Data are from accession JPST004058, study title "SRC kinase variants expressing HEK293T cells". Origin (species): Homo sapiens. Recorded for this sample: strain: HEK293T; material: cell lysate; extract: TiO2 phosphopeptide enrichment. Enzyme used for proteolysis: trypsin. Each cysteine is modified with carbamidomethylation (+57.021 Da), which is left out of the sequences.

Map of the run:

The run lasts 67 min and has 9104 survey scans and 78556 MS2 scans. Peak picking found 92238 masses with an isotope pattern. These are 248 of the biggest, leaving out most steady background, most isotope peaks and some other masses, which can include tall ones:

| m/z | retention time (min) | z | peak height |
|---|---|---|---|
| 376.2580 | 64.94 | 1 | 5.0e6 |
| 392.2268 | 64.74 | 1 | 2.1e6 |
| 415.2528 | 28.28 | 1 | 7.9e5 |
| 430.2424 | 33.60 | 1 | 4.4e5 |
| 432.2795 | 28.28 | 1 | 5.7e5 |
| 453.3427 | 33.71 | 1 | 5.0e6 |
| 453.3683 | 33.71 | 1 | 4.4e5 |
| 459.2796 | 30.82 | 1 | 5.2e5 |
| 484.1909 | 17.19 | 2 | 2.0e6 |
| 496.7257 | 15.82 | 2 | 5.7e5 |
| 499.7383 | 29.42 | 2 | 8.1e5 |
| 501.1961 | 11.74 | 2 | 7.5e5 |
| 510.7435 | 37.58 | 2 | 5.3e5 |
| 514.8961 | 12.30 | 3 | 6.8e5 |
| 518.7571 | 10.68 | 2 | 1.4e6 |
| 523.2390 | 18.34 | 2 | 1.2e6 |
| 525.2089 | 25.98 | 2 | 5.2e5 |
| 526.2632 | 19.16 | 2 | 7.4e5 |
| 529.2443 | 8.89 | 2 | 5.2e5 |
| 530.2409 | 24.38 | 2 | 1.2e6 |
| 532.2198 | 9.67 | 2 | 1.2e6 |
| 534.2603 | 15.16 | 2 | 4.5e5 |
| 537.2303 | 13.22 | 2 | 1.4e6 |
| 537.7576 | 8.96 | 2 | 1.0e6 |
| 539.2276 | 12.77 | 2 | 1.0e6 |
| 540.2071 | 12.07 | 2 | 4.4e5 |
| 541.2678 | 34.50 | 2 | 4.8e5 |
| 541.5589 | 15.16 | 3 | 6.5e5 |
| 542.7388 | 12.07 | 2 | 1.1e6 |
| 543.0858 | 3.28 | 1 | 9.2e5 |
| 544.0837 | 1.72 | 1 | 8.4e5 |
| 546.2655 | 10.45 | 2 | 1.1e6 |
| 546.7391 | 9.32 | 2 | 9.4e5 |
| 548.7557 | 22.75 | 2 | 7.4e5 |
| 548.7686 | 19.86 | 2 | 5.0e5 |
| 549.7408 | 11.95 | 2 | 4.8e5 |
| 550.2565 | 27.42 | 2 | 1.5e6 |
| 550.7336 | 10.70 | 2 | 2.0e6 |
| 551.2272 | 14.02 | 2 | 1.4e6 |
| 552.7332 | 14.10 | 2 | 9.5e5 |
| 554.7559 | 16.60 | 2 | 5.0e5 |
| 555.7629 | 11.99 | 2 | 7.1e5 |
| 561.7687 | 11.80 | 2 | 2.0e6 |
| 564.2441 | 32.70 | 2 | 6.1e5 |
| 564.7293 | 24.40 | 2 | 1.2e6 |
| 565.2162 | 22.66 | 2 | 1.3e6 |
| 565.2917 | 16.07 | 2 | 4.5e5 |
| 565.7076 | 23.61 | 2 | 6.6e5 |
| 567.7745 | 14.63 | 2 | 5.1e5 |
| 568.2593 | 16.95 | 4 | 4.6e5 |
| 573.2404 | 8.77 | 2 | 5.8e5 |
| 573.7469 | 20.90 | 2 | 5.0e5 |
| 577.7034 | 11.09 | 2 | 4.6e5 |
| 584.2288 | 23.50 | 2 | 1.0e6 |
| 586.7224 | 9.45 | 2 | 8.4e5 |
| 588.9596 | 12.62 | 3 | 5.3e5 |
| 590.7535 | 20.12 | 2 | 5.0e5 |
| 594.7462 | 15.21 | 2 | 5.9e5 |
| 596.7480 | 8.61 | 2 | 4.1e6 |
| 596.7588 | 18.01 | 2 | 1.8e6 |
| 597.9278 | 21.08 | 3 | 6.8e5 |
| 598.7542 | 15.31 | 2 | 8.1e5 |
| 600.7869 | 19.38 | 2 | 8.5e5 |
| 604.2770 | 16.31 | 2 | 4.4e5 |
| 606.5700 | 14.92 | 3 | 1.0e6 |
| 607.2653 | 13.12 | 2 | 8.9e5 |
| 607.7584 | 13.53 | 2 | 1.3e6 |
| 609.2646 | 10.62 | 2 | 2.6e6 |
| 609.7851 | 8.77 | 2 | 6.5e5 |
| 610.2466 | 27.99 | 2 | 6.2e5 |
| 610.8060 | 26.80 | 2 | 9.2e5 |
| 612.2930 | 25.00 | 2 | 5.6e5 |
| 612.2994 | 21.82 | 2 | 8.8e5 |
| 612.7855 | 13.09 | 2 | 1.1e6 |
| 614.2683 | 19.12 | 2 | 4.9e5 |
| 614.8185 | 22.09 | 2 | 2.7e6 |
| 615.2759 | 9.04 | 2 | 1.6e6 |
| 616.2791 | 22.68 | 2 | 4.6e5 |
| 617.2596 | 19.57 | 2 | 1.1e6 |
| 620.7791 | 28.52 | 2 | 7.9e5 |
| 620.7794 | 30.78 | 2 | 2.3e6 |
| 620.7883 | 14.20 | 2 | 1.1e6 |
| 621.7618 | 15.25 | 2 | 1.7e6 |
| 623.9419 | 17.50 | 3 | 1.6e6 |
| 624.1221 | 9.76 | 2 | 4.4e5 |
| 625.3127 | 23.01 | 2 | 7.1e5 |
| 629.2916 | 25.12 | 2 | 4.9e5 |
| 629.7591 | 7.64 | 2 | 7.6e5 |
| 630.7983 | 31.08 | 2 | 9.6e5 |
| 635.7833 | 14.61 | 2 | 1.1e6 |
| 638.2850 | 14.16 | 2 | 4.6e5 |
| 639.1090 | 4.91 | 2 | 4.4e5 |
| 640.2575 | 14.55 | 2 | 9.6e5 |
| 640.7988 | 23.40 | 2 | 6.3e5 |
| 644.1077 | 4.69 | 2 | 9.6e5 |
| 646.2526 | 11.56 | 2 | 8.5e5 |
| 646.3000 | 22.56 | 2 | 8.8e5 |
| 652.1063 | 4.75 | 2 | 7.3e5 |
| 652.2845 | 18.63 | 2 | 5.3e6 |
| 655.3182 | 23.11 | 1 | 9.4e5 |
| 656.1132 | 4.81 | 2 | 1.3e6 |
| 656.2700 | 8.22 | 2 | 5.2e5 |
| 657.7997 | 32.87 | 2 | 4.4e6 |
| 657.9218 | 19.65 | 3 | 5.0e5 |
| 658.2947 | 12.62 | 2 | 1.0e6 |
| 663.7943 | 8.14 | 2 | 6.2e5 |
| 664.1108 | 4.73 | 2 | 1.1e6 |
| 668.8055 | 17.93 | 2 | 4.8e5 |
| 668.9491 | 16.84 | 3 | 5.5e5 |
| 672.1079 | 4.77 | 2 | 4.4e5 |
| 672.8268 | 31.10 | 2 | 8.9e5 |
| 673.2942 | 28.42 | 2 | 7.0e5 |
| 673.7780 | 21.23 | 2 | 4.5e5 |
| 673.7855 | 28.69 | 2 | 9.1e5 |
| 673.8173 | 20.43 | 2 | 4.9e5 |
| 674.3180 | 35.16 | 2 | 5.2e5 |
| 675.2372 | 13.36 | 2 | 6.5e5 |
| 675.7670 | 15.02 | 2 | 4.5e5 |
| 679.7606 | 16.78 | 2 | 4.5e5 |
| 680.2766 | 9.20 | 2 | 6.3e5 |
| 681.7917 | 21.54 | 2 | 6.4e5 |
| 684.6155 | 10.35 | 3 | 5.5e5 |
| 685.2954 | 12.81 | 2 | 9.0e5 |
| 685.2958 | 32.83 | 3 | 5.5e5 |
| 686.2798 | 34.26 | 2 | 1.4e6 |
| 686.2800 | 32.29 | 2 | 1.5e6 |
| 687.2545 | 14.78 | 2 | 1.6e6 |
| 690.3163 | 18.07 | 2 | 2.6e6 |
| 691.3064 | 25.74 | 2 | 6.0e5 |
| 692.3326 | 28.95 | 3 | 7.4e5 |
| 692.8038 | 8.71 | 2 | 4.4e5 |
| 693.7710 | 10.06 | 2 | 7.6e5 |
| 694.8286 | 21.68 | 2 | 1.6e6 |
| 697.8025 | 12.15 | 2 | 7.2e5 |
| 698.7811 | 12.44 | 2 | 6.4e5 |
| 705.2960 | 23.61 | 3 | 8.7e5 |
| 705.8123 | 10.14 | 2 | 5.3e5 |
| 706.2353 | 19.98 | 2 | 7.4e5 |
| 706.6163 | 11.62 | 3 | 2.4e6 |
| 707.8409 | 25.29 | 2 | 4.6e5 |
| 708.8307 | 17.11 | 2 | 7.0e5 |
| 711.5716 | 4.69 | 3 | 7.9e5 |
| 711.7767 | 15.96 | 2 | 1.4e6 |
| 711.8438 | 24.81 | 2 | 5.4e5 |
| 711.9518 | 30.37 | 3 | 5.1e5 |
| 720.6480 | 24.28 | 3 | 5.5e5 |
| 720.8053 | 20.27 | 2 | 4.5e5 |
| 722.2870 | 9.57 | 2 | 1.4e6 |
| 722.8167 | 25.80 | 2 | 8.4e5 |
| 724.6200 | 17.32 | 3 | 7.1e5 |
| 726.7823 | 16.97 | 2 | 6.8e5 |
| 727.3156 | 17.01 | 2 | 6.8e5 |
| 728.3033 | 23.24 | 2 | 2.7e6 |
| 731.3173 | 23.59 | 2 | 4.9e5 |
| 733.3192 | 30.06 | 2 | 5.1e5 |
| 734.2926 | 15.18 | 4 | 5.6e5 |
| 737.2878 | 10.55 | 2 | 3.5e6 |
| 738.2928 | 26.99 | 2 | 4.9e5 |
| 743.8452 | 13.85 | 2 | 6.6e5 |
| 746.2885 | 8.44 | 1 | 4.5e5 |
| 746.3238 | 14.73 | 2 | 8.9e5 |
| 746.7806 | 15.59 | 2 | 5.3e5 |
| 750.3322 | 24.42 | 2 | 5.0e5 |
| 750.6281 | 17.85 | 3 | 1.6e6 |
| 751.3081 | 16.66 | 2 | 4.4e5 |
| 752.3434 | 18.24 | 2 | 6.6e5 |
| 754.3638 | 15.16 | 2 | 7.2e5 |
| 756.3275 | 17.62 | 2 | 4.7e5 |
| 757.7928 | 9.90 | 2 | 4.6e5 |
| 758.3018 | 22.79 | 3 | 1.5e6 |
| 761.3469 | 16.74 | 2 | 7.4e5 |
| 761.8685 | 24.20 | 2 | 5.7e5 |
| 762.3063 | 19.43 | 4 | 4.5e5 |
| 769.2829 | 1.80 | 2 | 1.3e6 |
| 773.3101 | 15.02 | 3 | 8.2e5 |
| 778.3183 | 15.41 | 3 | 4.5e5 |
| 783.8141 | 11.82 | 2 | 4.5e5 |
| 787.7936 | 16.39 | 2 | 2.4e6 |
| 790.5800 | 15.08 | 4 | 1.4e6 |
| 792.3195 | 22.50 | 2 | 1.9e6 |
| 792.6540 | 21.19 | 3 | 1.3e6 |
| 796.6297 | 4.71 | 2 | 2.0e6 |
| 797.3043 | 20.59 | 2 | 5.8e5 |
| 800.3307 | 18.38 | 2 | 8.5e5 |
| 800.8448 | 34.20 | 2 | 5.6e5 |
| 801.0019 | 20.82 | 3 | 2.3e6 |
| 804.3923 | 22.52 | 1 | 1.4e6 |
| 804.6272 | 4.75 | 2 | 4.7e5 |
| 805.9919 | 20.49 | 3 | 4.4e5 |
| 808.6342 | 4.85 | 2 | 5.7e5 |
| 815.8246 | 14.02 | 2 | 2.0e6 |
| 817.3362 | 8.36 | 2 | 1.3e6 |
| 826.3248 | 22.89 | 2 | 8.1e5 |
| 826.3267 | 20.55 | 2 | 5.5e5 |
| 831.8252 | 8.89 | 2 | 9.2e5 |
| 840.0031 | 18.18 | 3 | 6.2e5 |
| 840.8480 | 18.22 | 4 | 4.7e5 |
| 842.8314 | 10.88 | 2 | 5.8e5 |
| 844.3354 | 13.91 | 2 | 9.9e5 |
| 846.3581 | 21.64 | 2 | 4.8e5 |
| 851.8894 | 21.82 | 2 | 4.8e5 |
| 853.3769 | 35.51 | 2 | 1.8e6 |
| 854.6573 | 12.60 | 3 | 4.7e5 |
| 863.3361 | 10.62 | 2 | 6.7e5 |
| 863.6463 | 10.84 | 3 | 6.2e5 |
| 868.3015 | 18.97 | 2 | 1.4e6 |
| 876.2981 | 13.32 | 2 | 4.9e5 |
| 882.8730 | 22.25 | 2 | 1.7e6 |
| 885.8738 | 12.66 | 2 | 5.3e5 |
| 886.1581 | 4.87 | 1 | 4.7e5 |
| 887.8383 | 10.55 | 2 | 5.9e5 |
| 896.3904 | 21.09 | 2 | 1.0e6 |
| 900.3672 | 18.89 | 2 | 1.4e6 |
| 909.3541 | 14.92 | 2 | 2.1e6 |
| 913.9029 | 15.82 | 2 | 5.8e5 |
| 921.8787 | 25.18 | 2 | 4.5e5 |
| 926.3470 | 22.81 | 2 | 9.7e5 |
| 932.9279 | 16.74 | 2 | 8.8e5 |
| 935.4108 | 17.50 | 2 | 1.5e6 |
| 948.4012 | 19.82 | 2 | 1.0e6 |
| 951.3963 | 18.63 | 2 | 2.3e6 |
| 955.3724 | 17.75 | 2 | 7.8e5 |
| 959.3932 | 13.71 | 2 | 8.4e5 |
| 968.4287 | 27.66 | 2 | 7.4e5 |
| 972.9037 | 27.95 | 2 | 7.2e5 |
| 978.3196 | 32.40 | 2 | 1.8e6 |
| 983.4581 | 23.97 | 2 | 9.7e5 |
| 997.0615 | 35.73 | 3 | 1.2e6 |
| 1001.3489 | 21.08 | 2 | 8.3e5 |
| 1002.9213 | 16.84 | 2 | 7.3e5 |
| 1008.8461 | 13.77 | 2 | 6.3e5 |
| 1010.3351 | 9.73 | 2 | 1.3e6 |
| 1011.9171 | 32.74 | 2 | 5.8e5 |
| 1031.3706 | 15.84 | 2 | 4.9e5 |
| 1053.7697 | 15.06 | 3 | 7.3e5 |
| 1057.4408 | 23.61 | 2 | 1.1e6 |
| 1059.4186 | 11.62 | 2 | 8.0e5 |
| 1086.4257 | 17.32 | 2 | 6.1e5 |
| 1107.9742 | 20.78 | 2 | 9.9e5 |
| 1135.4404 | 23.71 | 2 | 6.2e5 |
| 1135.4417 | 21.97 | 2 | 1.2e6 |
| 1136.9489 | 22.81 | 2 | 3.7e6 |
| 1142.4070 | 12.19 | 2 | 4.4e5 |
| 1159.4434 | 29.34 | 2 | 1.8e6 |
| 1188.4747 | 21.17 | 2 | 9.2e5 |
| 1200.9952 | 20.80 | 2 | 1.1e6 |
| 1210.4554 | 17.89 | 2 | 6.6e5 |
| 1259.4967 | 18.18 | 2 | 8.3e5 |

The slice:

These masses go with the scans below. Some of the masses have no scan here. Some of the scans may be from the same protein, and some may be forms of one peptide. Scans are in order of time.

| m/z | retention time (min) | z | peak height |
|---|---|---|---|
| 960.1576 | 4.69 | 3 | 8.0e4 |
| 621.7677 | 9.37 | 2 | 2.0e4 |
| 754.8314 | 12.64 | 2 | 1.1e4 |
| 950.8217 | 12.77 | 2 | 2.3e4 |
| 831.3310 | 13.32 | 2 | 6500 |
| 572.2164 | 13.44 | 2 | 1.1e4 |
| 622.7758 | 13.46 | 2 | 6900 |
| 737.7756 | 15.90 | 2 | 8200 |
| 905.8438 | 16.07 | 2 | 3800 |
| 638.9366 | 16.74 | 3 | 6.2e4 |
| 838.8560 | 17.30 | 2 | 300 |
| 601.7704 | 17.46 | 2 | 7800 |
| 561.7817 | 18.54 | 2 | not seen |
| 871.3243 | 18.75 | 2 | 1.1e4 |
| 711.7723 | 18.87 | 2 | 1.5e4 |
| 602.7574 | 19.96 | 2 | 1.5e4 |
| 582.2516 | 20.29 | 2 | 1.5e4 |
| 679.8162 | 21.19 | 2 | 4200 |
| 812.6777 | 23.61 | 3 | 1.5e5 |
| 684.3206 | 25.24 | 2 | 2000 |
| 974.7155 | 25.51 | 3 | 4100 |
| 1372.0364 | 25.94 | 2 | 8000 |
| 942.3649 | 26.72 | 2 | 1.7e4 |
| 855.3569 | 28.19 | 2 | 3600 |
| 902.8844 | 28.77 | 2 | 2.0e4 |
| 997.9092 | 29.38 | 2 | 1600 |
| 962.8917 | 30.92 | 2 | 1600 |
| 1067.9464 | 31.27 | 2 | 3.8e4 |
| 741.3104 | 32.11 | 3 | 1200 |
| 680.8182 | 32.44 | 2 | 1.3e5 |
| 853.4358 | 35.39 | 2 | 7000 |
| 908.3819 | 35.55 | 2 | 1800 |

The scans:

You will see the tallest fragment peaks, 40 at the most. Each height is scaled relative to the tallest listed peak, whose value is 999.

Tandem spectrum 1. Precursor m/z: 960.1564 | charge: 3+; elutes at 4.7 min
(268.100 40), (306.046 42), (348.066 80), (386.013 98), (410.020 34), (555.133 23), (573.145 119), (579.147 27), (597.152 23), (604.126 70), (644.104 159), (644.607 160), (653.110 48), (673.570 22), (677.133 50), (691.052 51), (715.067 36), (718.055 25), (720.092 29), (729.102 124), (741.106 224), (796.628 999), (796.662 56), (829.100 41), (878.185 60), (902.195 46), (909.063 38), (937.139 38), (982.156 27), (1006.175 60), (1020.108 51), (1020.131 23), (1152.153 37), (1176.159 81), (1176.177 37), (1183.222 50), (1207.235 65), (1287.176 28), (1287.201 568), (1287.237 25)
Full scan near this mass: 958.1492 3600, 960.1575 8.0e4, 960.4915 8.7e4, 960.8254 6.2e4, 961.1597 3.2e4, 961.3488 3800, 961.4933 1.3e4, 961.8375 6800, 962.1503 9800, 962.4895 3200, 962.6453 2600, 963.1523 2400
Peaks accounted for: -
Top hit: unidentified

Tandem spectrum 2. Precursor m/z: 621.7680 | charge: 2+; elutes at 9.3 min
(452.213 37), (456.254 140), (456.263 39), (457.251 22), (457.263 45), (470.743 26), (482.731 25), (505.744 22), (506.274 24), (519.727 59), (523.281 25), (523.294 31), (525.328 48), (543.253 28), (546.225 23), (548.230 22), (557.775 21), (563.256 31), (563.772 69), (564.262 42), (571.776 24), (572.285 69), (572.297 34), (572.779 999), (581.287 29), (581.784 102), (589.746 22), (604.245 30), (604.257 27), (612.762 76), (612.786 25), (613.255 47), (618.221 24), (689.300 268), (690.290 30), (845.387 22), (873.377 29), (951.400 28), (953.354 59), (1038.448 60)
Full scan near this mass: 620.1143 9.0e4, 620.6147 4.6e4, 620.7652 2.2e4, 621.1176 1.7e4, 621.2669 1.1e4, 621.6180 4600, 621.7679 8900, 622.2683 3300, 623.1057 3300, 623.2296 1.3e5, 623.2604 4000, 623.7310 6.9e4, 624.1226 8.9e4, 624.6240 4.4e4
Peaks accounted for:
572.779: prec-98(2+)
689.300: b6-98
456.254: y4
612.762: prec-18(2+)
953.354: b8-18
613.255: prec-17(2+)
563.256: b4
873.377: b8-98
546.225: b4-17
Top hit: YRNEGS(+79.97)PSPR
P(correct): 0.90
Source protein: Zinc finger CCCH domain-containing protein 13 (ZC3H13, Q5T200)

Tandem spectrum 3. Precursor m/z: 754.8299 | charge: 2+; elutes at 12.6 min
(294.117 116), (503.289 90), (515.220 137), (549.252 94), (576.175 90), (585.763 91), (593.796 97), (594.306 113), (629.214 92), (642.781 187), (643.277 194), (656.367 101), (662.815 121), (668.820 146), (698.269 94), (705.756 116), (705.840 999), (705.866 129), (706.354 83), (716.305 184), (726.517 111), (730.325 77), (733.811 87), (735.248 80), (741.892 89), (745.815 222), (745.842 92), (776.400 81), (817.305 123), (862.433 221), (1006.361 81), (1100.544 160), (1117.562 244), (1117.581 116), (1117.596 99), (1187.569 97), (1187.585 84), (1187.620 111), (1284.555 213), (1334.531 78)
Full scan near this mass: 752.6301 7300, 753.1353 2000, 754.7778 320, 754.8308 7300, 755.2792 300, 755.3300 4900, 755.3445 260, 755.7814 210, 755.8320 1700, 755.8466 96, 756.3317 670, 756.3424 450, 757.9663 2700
Peaks accounted for:
705.840: prec-98(2+)
1117.562: y11
745.815: prec-18(2+)
862.433: y8
1284.555: y12
643.277: y12(2+) M+1
642.781: y12(2+)
294.117: b3-98
593.796: y12-98(2+)
503.289: y4
576.175: b5
1006.361: b10
1334.531: b13
Top hit: SHS(+79.97)PSASQSGSQLR
P(correct): 0.90
Source protein: LIM domain only protein 7 (LMO7, Q8WWI1)

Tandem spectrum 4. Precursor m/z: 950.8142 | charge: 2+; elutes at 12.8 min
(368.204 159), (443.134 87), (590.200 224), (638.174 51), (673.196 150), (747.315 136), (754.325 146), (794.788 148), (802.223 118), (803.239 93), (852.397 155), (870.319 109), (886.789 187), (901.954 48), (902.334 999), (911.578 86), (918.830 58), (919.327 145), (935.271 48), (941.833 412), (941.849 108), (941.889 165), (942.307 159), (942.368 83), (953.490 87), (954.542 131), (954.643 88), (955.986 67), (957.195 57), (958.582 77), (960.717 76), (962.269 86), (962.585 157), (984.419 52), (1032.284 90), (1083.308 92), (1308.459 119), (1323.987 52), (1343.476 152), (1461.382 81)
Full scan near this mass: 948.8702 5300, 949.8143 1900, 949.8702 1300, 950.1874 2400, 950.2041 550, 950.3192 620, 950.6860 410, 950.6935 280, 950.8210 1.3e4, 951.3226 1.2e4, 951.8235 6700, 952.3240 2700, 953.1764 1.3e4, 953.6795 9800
Peaks accounted for:
941.833: prec-18(2+)
886.789: y14(2+)
942.307: prec-17(2+)
1343.476: y11
673.196: b5
754.325: y6
802.223: b6
1083.308: b9-64
1032.284: b8
443.134: b3
Top hit: KM(+15.99)S(+79.97)DDEDDDEEEYGK
P(correct): 0.99
Source protein: Transcription elongation factor SPT6 (SUPT6H, Q7KZ85)

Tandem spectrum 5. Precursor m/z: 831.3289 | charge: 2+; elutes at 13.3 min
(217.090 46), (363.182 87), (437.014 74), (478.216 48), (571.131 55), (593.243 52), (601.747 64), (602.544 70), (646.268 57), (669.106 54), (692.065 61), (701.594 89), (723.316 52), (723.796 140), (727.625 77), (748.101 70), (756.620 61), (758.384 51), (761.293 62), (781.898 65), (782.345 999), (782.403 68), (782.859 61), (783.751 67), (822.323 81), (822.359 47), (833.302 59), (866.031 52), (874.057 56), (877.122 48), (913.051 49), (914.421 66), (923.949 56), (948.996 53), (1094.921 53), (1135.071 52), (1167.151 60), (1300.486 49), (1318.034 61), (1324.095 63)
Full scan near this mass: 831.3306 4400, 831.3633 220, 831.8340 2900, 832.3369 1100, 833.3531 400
Peaks accounted for:
782.345: prec-98(2+)
363.182: y3
822.323: prec-18(2+)
914.421: b8-98
761.293: y7-18
593.243: y5
478.216: y4
Top hit: S(+79.97)ERTESLEGDDESK
P(correct): 0.60
Could also be: SERTES(+79.97)LEGDDESK [0.20]; SERT(+79.97)ESLEGDDESK [0.10]
These differ only in where the modification sits.
Source protein: Zinc finger CCCH domain-containing protein 13 (ZC3H13, Q5T200)

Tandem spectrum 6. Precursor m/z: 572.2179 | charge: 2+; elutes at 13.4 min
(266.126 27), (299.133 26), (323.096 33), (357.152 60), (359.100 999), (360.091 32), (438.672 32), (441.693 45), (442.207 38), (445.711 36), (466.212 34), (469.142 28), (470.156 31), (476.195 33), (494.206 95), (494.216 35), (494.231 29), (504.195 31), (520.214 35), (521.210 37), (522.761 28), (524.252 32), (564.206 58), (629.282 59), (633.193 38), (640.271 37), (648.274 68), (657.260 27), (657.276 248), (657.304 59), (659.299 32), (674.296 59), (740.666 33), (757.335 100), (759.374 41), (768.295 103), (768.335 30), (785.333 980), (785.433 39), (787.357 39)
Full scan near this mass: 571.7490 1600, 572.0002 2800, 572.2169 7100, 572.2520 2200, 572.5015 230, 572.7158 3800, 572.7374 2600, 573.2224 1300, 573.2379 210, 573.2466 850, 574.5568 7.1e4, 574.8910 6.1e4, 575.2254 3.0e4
Peaks accounted for:
359.100: y2
785.333: b6
657.276: b5
768.295: b6-17
757.335: a6
494.206: b4
357.152: internal-QNN
629.282: a5
441.693: b7(2+)
633.193: y4-17
520.214: internal-QNNY
466.212: a4
476.195: b4-18
266.126: b2
Top hit: HQNNYQPY(+79.97)
P(correct): 0.98
Source protein: Heterogeneous nuclear ribonucleoprotein D-like (HNRNPDL, O14979)

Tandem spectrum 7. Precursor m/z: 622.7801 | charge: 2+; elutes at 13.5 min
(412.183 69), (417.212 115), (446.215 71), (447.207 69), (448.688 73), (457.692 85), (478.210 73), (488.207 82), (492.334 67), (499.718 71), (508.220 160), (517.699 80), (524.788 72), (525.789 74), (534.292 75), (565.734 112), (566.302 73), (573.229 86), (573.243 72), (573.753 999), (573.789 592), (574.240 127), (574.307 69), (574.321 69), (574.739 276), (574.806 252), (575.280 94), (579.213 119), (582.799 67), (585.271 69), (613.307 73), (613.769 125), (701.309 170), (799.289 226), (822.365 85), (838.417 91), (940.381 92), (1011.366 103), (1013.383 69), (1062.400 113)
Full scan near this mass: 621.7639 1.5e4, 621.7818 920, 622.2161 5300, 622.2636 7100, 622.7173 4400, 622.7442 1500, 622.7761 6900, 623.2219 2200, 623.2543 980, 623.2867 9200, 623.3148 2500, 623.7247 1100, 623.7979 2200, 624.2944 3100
Peaks accounted for:
573.789: prec-98(2+)
613.769: prec-18(2+)
940.381: b8
Top hit: S(+79.97)RLSSAEEASK
P(correct): 0.25
Could also be: SRLS(+79.97)SAEEASK [0.20]; SRLSS(+79.97)AEEASK [0.15]
These differ only in where the modification sits.
Source protein: Protein FRA10AC1 (FRA10AC1, Q70Z53), if the peptide is right

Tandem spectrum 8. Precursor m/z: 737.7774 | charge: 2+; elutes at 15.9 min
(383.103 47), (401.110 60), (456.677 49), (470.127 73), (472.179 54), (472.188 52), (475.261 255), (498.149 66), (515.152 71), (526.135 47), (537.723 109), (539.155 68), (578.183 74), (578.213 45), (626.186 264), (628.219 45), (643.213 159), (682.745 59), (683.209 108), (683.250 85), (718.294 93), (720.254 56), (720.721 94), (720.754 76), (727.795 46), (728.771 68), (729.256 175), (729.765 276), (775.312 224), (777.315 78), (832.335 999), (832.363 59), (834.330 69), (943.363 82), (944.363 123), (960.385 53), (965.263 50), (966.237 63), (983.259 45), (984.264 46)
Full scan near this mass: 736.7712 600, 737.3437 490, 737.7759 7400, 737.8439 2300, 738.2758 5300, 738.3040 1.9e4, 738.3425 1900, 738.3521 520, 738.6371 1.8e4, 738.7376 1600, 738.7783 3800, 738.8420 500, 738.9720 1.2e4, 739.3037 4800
Peaks accounted for:
777.315: b7
Top hit: TAGCCVQCS(+79.97)HGR selected as M+2
P(correct): 0.40
Source protein: Lysine-specific demethylase 4A (KDM4A, O75164), if the peptide is right

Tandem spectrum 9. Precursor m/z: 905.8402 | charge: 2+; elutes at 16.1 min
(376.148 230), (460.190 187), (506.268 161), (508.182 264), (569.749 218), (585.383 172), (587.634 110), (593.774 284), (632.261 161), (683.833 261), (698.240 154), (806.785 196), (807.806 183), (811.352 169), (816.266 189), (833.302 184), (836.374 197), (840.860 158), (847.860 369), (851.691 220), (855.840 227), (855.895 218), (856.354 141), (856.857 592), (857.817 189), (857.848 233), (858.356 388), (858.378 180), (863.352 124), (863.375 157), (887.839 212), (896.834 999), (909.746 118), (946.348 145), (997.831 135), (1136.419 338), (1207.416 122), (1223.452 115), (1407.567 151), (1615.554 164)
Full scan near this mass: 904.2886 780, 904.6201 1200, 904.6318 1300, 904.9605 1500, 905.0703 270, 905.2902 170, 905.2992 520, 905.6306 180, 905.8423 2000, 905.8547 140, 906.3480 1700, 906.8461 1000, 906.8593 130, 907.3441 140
Peaks accounted for:
896.834: prec-18(2+)
856.857: prec-98(2+)
1136.419: y9
806.785: y13(2+)
816.266: y6-17
460.190: b4
833.302: y6
506.268: y4
863.352: b8
1207.416: b11-98
1223.452: y10
Top hit: TPTCQSSTDCS(+79.97)PYAR
P(correct): 0.90
Could also be: TPTCQSSTDCSPY(+79.97)AR [0.05]
These differ only in where the modification sits.
Source protein: Kinesin-like protein KIF20A (KIF20A, O95235)

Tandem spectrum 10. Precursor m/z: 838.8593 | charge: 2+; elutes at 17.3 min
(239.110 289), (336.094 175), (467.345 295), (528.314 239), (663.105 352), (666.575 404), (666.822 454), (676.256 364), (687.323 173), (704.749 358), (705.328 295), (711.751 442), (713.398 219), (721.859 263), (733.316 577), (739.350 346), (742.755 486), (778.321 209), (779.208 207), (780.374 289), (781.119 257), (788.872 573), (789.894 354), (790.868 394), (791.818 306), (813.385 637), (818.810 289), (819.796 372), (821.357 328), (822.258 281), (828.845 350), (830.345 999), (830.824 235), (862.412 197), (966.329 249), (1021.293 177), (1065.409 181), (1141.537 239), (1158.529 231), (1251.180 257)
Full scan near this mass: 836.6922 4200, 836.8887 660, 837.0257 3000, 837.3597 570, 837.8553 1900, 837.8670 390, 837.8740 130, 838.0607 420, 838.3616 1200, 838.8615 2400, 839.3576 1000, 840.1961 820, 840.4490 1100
Peaks accounted for:
830.345: prec-17(2+)
739.350: y14-98(2+)
239.110: b2
528.314: y5
1158.529: y11
Top hit: THS(+79.97)LCNGDSPGPVQK
P(correct): 0.65
Could also be: T(+79.97)HSLCNGDSPGPVQK [0.20]
These differ only in where the modification sits.
Source protein: Kazrin (KAZN, Q674X7)

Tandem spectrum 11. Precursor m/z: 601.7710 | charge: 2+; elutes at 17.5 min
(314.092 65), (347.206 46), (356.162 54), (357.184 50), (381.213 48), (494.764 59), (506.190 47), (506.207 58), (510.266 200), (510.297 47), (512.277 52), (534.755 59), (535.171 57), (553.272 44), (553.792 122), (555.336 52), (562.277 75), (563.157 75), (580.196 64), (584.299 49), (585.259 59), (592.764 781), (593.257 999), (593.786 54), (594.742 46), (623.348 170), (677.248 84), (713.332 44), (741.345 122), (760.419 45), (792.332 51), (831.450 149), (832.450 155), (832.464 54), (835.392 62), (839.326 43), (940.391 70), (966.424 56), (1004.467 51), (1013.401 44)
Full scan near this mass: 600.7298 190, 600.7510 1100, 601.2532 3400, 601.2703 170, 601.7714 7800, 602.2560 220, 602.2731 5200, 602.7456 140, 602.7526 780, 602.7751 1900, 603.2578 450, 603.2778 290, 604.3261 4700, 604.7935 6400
Peaks accounted for:
593.257: prec-17(2+)
592.764: prec-18(2+)
510.266: y4
623.348: y5
832.450: y7 M+1
831.450: y7
563.157: b4-17
580.196: b4
506.207: b8-17(2+)
347.206: y3
760.419: y6
839.326: b6-17
Top hit: QY(+79.97)AHIYATR
P(correct): 0.99
Source protein: DNA polymerase delta subunit 2 (POLD2, P49005)

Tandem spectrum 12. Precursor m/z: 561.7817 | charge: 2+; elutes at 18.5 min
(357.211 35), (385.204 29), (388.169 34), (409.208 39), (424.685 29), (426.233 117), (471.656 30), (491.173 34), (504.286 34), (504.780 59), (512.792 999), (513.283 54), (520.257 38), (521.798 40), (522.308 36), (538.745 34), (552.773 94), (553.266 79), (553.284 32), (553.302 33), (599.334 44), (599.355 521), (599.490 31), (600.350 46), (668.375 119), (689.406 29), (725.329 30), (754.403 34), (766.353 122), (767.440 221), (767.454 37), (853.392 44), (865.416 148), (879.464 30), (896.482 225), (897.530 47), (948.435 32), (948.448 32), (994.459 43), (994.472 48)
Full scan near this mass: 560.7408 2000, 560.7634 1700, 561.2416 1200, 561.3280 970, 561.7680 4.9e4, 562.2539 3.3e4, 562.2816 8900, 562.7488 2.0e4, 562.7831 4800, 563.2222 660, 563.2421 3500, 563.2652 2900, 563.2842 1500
Peaks accounted for:
512.792: prec-98(2+)
599.355: y5
896.482: y8-98
767.440: y7-98
865.416: y7
766.353: y6
668.375: y6-98
426.233: b4-98
552.773: prec-18(2+)
553.266: prec-17(2+)
994.459: y8
357.211: b3
948.448: b8
Top hit: KEVS(+79.97)PEVVR
P(correct): 0.99
Source protein: Zinc finger CCCH domain-containing protein 13 (ZC3H13, Q5T200)

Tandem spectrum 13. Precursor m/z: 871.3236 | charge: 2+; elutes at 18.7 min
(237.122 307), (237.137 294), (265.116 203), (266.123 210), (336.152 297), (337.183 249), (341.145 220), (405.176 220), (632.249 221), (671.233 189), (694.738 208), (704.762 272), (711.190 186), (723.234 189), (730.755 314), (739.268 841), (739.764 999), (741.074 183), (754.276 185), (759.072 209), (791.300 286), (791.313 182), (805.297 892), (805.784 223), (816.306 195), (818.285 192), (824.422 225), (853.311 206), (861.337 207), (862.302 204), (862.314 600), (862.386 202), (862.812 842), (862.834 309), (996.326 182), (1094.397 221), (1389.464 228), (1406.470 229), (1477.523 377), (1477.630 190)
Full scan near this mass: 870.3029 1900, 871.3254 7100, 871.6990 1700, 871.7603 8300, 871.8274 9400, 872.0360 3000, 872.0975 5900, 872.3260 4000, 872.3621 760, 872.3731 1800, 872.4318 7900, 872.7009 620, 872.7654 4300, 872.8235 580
Peaks accounted for:
739.764: y12(2+) M+1
805.297: b13(2+)
862.812: prec-17(2+)
739.268: y12(2+)
862.314: prec-18(2+)
1477.523: y12
730.755: y12-17(2+)
237.122: a2
336.152: b3
1406.470: y11
1389.464: y11-17
1094.397: b9
405.176: b4-18
694.738: y11-18(2+)
265.116: b2
723.234: b6
Top hit: TYASGY(+79.97)AHYEEQEN
P(correct): 0.85
Source protein: Zinc finger protein 330 (ZNF330, Q9Y3S2)

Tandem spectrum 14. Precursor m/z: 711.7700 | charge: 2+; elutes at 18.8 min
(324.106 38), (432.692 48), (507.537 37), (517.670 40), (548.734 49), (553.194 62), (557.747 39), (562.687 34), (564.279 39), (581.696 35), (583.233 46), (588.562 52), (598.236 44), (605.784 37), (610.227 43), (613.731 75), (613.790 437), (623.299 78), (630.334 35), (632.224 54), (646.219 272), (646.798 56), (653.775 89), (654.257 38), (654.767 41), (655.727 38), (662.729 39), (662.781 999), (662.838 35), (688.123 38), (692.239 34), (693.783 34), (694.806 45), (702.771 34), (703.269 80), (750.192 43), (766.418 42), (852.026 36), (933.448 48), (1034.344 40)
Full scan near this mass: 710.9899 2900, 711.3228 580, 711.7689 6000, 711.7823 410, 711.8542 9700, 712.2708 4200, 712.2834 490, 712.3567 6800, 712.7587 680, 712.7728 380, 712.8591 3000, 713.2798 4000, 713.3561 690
Peaks accounted for:
662.781: prec-98(2+)
646.219: b10(2+)
703.269: prec-17(2+)
553.194: b8(2+)
1034.344: b7
517.670: b7(2+)
324.106: b2
581.696: b9(2+)
702.771: prec-18(2+)
Top hit: RS(+79.97)S(+79.97)EEREAGEI
P(correct): 0.99
Source protein: Putative RNA-binding protein Luc7-like 2 (LUC7L2, Q9Y383)

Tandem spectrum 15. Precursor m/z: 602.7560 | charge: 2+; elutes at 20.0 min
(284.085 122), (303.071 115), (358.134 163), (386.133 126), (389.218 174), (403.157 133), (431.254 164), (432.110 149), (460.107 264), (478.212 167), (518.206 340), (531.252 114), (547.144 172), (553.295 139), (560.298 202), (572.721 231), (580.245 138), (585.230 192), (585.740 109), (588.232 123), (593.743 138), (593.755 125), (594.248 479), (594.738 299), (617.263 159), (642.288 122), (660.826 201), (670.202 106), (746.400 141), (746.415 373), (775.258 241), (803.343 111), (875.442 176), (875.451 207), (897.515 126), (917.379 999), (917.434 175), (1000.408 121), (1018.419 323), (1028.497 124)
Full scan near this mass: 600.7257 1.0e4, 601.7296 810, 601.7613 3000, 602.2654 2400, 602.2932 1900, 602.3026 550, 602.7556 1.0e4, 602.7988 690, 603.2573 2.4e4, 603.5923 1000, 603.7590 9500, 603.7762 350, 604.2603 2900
Peaks accounted for:
917.379: y8
594.248: prec-17(2+)
518.206: y4
1018.419: y9
617.263: y5
403.157: b3
593.755: prec-18(2+)
588.232: b5
1000.408: y9-18
Top hit: WTDGQVY(+79.97)GAK
P(correct): 0.99
Source protein: Lysine-specific demethylase 4A (KDM4A, O75164)

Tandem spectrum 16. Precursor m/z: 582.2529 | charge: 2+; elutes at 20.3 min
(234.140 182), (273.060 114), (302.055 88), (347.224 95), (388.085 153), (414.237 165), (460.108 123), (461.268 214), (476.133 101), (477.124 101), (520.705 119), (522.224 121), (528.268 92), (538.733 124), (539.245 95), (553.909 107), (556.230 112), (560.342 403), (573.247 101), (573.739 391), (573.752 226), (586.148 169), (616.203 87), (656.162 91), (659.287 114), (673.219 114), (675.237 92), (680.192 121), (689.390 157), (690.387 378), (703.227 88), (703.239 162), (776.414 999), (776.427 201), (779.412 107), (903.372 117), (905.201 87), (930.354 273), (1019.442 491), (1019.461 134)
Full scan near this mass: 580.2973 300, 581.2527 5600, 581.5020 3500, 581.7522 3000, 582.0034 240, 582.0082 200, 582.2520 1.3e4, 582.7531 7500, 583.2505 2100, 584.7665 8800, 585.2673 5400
Peaks accounted for:
776.414: y7
1019.442: y8
560.342: y5
573.739: prec-17(2+)
930.354: b8
461.268: y4
234.140: y2
586.148: b5-18
703.239: b6
689.390: y6
388.085: b3
538.733: y9(2+)
460.108: internal-Y(+79.97)SE
573.247: prec-18(2+)
347.224: y3
675.237: a6
Top hit: SGY(+79.97)SEVNLSK
P(correct): 0.99
Source protein: DNA polymerase alpha catalytic subunit (POLA1, P09884)

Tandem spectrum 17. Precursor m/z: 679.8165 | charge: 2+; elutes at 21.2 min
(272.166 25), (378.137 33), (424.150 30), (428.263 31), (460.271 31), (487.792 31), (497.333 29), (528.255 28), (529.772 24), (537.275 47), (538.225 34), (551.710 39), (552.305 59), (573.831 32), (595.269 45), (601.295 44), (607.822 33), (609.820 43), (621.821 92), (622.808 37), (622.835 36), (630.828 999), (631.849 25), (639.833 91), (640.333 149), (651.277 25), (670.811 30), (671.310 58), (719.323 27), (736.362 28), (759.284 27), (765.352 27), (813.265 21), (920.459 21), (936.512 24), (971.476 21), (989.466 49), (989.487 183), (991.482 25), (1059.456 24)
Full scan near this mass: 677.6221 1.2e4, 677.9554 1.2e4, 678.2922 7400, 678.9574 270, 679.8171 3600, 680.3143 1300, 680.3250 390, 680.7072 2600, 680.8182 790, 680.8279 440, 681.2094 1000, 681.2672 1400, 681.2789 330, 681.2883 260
Peaks accounted for:
630.828: prec-98(2+)
989.487: b9-98
671.310: prec-17(2+)
670.811: prec-18(2+)
651.277: b6
920.459: b8
Top hit: ALEVAS(+79.97)RLS(+79.97)PR
P(correct): 0.90
Source protein: Leucine-rich repeat-containing protein 56 (LRRC56, Q8IYG6)

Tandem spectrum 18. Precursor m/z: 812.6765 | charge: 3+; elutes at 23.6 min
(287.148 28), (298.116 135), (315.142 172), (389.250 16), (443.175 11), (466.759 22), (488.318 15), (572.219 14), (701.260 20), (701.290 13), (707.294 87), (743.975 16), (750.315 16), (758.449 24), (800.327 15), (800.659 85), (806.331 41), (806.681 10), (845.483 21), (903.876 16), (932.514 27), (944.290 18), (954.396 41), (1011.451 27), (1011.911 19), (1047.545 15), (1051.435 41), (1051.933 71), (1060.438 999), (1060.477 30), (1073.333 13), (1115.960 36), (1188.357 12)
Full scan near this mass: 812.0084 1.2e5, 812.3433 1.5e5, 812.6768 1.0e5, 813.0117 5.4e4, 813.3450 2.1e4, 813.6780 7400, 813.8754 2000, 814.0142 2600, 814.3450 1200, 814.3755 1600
Peaks accounted for: -
Top hit: not identified

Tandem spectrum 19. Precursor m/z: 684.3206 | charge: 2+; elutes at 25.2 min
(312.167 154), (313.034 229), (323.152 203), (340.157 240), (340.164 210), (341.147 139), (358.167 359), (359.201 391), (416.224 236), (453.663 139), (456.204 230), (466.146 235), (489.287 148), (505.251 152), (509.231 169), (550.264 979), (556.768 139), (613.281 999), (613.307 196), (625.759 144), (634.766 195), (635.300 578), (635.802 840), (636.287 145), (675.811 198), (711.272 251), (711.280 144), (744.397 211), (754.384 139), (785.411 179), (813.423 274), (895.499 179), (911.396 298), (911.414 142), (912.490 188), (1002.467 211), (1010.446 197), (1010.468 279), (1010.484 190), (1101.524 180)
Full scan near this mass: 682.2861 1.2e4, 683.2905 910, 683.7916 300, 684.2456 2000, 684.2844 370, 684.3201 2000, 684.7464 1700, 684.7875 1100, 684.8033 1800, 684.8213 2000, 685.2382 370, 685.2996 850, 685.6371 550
Peaks accounted for:
358.167: b4
911.396: y8
1010.468: y9
813.423: y8-98
416.224: y4
456.204: y8(2+)
340.164: b4-18
675.811: prec-17(2+)
613.307: y6-98
912.490: y9-98
785.411: b8
711.280: y6
341.147: b4-17
Top hit: NGSVVSLQS(+79.97)PGSR
P(correct): 0.85
Source protein: DNA-binding protein RFX7 (RFX7, Q2KHR2)

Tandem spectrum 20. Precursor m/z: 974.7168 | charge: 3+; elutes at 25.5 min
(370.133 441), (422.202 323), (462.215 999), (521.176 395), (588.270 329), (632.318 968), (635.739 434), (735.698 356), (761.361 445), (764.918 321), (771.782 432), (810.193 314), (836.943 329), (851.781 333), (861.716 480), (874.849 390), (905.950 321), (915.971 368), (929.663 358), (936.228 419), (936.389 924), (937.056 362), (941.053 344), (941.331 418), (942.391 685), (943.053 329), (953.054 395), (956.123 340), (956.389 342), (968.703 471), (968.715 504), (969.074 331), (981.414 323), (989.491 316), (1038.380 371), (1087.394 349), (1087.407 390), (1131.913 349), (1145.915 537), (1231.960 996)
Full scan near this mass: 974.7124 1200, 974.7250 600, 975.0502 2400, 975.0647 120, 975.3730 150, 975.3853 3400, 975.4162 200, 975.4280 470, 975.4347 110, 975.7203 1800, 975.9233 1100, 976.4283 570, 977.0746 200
Peaks accounted for: -
Top hit: none found

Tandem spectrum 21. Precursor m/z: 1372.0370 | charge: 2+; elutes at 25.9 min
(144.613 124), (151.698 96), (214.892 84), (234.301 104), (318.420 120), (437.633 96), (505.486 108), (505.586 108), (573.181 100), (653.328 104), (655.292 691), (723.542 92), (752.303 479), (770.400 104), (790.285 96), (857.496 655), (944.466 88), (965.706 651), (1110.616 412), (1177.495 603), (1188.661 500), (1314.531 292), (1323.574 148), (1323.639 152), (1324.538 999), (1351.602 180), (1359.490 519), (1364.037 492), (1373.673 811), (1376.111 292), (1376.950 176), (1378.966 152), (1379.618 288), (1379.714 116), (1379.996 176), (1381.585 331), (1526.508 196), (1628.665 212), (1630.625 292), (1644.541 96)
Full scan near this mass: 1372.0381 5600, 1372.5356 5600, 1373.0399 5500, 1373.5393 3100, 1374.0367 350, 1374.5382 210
Peaks accounted for:
655.292: y5
1359.490: y11
752.303: y6-18
1628.665: b15
1526.508: y12
Top hit: GLMAGGRPEGQYS(+79.97)EDEDTDTDEYK
P(correct): 0.50
Could also be: GLMAGGRPEGQY(+79.97)SEDEDTDTDEYK [0.05]
These differ only in where the modification sits.
Source protein: Chaperone Ric-8A (RIC8A, Q9NPQ8), if the peptide is right

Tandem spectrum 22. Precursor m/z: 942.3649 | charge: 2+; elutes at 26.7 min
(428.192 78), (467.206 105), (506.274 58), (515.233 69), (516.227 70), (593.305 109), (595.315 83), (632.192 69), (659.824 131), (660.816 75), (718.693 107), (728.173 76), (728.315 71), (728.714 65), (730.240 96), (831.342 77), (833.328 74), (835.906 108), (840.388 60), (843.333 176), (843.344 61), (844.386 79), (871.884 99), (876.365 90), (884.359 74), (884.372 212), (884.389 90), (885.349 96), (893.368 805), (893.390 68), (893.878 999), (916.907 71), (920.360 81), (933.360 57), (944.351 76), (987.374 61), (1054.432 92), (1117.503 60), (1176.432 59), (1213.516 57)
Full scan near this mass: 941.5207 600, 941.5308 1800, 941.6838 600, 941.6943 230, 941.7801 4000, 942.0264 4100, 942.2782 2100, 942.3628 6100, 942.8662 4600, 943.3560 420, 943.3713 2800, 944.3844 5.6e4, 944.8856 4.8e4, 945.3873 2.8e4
Peaks accounted for: -
Top hit: not identified

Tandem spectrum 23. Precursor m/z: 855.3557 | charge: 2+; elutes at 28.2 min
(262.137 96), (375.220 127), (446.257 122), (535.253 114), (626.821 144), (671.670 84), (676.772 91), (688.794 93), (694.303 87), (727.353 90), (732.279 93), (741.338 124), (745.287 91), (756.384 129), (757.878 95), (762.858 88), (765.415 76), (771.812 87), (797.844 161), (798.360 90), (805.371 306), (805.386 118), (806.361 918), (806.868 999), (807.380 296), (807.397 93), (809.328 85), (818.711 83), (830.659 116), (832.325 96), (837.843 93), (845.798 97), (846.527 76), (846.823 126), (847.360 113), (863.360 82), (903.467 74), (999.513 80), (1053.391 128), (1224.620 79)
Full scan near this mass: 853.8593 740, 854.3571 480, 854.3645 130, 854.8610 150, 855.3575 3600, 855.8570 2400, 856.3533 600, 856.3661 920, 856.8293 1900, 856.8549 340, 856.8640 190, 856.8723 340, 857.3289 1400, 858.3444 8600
Peaks accounted for:
806.868: prec-98(2+) M+1
806.361: prec-98(2+)
375.220: y3
446.257: y4
262.137: y2
676.772: y11(2+)
Top hit: DLESTS(+79.97)RDS(+79.97)LALDK
P(correct): 0.25
Could also be: DLES(+79.97)TSRDS(+79.97)LALDK [0.25]; DLES(+79.97)TS(+79.97)RDSLALDK [0.10]; DLEST(+79.97)SRDS(+79.97)LALDK [0.10]
These differ only in where the modification sits.
Source protein: Zinc finger CCCH domain-containing protein 13 (ZC3H13, Q5T200), if the peptide is right

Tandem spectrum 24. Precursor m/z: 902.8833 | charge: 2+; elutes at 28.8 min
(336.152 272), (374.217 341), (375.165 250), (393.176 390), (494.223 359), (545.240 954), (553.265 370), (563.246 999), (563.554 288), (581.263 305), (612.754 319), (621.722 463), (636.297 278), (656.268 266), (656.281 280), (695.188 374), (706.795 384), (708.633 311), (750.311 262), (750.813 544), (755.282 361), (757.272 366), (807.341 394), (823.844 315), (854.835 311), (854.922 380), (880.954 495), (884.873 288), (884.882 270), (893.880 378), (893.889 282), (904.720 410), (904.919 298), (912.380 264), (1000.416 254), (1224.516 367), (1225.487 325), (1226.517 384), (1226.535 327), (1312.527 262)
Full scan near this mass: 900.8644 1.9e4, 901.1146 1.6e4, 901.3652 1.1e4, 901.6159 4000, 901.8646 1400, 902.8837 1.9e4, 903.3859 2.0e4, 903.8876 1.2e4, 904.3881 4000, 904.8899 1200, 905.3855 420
Peaks accounted for:
563.246: b6-18
807.341: b8
393.176: b4
706.795: y11(2+)
893.880: prec-18(2+)
1224.516: y9
494.223: b5
612.754: y9(2+)
823.844: y13(2+)
581.263: b6
336.152: internal-FST
656.268: y10(2+)
750.311: y12(2+)
375.165: b4-18
Top hit: TGFSTSPESPY(+79.97)THWK
P(correct): 0.80
Could also be: TGFSTSPES(+79.97)PYTHWK [0.05]
These differ only in where the modification sits.
Source protein: Protein arginine N-methyltransferase 1 (PRMT1, Q99873)

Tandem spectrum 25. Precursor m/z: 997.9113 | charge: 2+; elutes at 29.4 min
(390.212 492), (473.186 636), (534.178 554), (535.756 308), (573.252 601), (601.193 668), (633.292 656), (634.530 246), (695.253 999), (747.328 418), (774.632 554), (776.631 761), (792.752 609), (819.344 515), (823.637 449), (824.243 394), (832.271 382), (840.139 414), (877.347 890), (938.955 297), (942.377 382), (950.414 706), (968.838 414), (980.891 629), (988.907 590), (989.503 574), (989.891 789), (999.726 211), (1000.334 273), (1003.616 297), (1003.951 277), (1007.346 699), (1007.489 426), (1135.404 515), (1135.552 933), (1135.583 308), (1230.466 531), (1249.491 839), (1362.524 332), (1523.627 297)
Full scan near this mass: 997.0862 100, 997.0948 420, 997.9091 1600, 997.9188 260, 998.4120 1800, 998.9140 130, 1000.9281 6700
Peaks accounted for:
1135.552: y10
1007.346: b8
633.292: y6
473.186: b4
988.907: prec-18(2+)
1230.466: b10-18
819.344: y14(2+)
1135.404: b9
390.212: y4
747.328: y7
1362.524: b11
Top hit: IEDDGSY(+79.97)FQINQDGGTR
P(correct): 0.95
Source protein: Cytosolic iron-sulfur assembly component 3 (CIAO3, Q9H6Q4)

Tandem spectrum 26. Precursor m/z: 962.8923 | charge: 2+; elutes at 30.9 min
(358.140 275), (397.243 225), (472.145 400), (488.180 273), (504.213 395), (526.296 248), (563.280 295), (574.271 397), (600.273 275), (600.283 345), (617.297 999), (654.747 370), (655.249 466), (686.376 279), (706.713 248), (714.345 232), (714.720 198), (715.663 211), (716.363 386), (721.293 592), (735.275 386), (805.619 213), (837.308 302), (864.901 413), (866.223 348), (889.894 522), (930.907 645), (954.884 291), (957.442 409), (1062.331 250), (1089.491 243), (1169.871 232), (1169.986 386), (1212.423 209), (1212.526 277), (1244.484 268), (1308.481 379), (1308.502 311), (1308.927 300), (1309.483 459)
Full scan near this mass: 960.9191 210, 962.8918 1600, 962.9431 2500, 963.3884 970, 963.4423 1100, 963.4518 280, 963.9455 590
Peaks accounted for:
617.297: b5
721.293: y5
655.249: y10(2+) M+1
1309.483: y10 M+1
504.213: internal-LTEC
1308.481: y10
654.747: y10(2+)
488.180: internal-TECP
1244.484: y10-64
1089.491: b9
714.345: b6
Top hit: LLTECPPM(+15.99)MDTEY(+79.97)TK
P(correct): 0.60
Could also be: LLTECPPMM(+15.99)DT(+79.97)EYTK [0.15]; LLTECPPM(+15.99)MDT(+79.97)EYTK [0.10]; LLTECPPM(+15.99)MDTEYT(+79.97)K [0.05]
These differ only in where the modification sits.
Source protein: Exportin-2 (CSE1L, P55060)

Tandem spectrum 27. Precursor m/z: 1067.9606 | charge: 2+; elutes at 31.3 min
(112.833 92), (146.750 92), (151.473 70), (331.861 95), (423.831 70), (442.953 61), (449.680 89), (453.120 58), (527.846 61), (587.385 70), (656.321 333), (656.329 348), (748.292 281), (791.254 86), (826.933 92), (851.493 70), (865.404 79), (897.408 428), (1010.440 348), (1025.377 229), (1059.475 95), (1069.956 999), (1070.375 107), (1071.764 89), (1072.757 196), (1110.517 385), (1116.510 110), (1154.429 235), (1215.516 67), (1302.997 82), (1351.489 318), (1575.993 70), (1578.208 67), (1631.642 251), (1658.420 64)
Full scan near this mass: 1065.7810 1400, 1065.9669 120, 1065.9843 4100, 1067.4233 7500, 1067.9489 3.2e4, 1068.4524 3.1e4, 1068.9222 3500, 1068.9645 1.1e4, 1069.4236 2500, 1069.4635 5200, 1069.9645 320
Peaks accounted for:
1110.517: b10
1010.440: y16(2+)
656.321: b6
1631.642: b13
1154.429: y8
1025.377: y7
Top hit: DKPSVEPVEEYDY(+79.97)EDLK
P(correct): 0.50
Could also be: DKPSVEPVEEY(+79.97)DYEDLK [0.40]
These differ only in where the modification sits.
Source protein: HBS1-like protein (HBS1L, Q9Y450)

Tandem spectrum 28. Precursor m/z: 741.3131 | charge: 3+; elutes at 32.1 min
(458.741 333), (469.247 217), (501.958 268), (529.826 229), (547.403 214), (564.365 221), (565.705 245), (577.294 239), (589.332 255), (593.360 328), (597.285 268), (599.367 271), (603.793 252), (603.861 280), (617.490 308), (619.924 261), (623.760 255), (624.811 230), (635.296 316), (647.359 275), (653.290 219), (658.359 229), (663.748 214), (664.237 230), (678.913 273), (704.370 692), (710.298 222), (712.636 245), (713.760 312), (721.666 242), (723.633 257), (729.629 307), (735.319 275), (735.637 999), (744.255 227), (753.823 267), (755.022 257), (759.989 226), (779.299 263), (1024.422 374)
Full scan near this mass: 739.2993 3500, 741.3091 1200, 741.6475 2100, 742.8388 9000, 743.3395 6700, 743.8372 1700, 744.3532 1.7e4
Peaks accounted for:
735.637: prec-17(3+)
704.370: y6
1024.422: b18(2+)
458.741: y8-18(2+)
647.359: y5
735.319: prec-18(3+)
779.299: b14-18(2+)
603.793: y11(2+)
565.705: b9(2+)
Top hit: SSSSY(+79.97)HTWNTGTEGPFVER
P(correct): 0.60
Could also be: SSSS(+79.97)YHTWNTGTEGPFVER [0.05]; SSS(+79.97)SYHTWNTGTEGPFVER [0.05]
These differ only in where the modification sits.
Source protein: Gem-associated protein 5 (GEMIN5, Q8TEQ6), if the peptide is right

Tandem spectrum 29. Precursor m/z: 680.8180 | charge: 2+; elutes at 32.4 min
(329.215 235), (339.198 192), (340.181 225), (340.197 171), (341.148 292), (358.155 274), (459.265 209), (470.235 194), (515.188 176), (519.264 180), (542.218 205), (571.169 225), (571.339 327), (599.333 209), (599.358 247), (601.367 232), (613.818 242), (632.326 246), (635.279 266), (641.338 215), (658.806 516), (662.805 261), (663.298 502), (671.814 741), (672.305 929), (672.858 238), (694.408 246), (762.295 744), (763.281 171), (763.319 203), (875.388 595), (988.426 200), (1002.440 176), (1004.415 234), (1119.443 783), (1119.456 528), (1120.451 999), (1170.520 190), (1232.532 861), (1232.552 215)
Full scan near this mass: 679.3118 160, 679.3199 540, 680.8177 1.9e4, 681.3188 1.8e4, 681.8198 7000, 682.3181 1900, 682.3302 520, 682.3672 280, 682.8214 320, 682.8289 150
Peaks accounted for:
672.305: prec-17(2+)
1232.532: y9
762.295: y5
671.814: prec-18(2+)
875.388: y6
1119.456: y8
329.215: a3
1004.415: y7
340.181: b3-17
599.333: b5
339.198: b3-18
519.264: y4
515.188: internal-LY(+79.97)GT
Top hit: KLDELY(+79.97)GTWR
P(correct): 0.99
Source protein: Large ribosomal subunit protein uL4 (RPL4, P36578)

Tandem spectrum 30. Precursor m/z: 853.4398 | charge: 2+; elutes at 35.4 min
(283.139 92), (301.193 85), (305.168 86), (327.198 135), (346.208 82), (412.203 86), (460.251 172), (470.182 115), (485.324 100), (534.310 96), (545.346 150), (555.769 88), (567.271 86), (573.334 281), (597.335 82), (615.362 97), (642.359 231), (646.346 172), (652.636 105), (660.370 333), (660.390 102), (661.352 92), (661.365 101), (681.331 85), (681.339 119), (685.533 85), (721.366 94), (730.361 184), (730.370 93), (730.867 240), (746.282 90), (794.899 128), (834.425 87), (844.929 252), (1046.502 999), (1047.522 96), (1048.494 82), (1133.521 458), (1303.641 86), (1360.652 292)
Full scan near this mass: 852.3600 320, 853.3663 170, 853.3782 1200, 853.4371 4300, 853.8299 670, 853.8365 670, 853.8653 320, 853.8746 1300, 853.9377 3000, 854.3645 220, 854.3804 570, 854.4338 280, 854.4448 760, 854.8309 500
Peaks accounted for:
1046.502: y9
1133.521: y10
660.370: b7
1360.652: y13
573.334: b6
844.929: prec-17(2+)
642.359: b7-18
460.251: b5
646.346: y5
545.346: a6
794.899: y15-18(2+)
721.366: y14-18(2+)
730.370: y14(2+)
834.425: y7
567.271: y10(2+)
1303.641: y12
346.208: b3
Top hit: VFVGGLSPDTSEEQIK
P(correct): 0.99
Source protein: Heterogeneous nuclear ribonucleoprotein D-like (HNRNPDL, O14979)

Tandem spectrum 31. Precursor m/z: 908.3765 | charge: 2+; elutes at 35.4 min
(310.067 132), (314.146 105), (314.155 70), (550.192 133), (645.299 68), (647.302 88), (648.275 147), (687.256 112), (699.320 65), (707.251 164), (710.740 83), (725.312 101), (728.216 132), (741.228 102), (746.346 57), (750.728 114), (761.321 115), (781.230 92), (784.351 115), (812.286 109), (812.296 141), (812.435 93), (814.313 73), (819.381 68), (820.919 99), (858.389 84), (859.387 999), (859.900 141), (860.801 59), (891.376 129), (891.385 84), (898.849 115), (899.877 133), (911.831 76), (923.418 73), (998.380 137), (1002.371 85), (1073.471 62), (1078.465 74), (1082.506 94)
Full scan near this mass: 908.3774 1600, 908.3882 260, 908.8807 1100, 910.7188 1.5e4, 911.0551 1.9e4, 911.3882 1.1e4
Peaks accounted for:
859.387: prec-98(2+)
648.275: b6
812.296: y7
998.380: y8
314.146: y3
725.312: y13(2+)
645.299: y6
1073.471: b10-98
Top hit: KAS(+79.97)PPSGLWS(+79.97)PAYASH
P(correct): 0.50
Could also be: KAS(+79.97)PPSGLWSPAY(+79.97)ASH [0.35]
These differ only in where the modification sits.
Source protein: Nuclear pore membrane glycoprotein 210 (NUP210, Q8TEM1)

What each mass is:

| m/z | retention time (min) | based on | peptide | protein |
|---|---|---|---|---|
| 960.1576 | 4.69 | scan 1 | no label | - |
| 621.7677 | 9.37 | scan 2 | YRNEGS(+79.97)PSPR | ZC3H13 |
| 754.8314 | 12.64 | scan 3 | SHS(+79.97)PSASQSGSQLR | LMO7 |
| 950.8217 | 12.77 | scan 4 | KM(+15.99)S(+79.97)DDEDDDEEEYGK | SUPT6H |
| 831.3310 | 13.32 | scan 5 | S(+79.97)ERTESLEGDDESK (site uncertain) | ZC3H13 |
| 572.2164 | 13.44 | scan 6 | HQNNYQPY(+79.97) | HNRNPDL |
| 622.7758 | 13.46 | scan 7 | S(+79.97)RLSSAEEASK (only a guess) | FRA10AC1, if the peptide is right |
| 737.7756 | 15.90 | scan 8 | TAGCCVQCS(+79.97)HGR selected as M+2 (only a guess) | KDM4A, if the peptide is right |
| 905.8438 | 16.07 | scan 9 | TPTCQSSTDCS(+79.97)PYAR (site uncertain) | KIF20A |
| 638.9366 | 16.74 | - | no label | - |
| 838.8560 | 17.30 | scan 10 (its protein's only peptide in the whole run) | THS(+79.97)LCNGDSPGPVQK (site uncertain) | KAZN (rests on one peptide) |
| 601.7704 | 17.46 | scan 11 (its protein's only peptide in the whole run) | QY(+79.97)AHIYATR | POLD2 (rests on one peptide) |
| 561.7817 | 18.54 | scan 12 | KEVS(+79.97)PEVVR | ZC3H13 |
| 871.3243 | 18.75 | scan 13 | TYASGY(+79.97)AHYEEQEN | ZNF330 |
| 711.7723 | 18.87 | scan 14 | RS(+79.97)S(+79.97)EEREAGEI | LUC7L2 |
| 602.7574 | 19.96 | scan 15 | WTDGQVY(+79.97)GAK | KDM4A |
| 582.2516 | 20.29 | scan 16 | SGY(+79.97)SEVNLSK | POLA1 |
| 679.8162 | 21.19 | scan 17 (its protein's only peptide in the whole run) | ALEVAS(+79.97)RLS(+79.97)PR | LRRC56 (rests on one peptide) |
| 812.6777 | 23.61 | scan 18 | no label | - |
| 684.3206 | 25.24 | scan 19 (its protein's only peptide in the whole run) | NGSVVSLQS(+79.97)PGSR | RFX7 (rests on one peptide) |
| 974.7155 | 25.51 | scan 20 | no label | - |
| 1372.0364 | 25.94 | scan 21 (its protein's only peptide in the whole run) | GLMAGGRPEGQYS(+79.97)EDEDTDTDEYK (uncertain) | RIC8A, if the peptide is right (rests on one peptide) |
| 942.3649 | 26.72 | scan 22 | no label | - |
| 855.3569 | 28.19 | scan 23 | DLESTS(+79.97)RDS(+79.97)LALDK (only a guess) | ZC3H13, if the peptide is right |
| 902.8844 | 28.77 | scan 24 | TGFSTSPESPY(+79.97)THWK (site uncertain) | PRMT1 |
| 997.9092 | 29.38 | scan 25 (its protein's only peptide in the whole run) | IEDDGSY(+79.97)FQINQDGGTR | CIAO3 (rests on one peptide) |
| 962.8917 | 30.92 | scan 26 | LLTECPPM(+15.99)MDTEY(+79.97)TK (site uncertain) | CSE1L |
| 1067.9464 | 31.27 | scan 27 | DKPSVEPVEEYDY(+79.97)EDLK (site uncertain) | HBS1L |
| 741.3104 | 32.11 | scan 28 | SSSSY(+79.97)HTWNTGTEGPFVER (uncertain) | GEMIN5, if the peptide is right |
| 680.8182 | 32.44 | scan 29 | KLDELY(+79.97)GTWR | RPL4 |
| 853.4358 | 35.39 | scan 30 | VFVGGLSPDTSEEQIK | HNRNPDL |
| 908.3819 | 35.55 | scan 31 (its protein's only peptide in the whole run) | KAS(+79.97)PPSGLWS(+79.97)PAYASH (site uncertain) | NUP210 (rests on one peptide) |

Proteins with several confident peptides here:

- Scans 2, 5 and 12: 3 peptides of Zinc finger CCCH domain-containing protein 13 (ZC3H13, Q5T200). These scans cover residues 195-203, 826-835 and 1433-1446 of its 1668 residues. Scan 23 may belong here too.
- Scans 6 and 30: 2 peptides of Heterogeneous nuclear ribonucleoprotein D-like (HNRNPDL, O14979). These scans cover residues 235-250 and 413-420 of its 420 residues.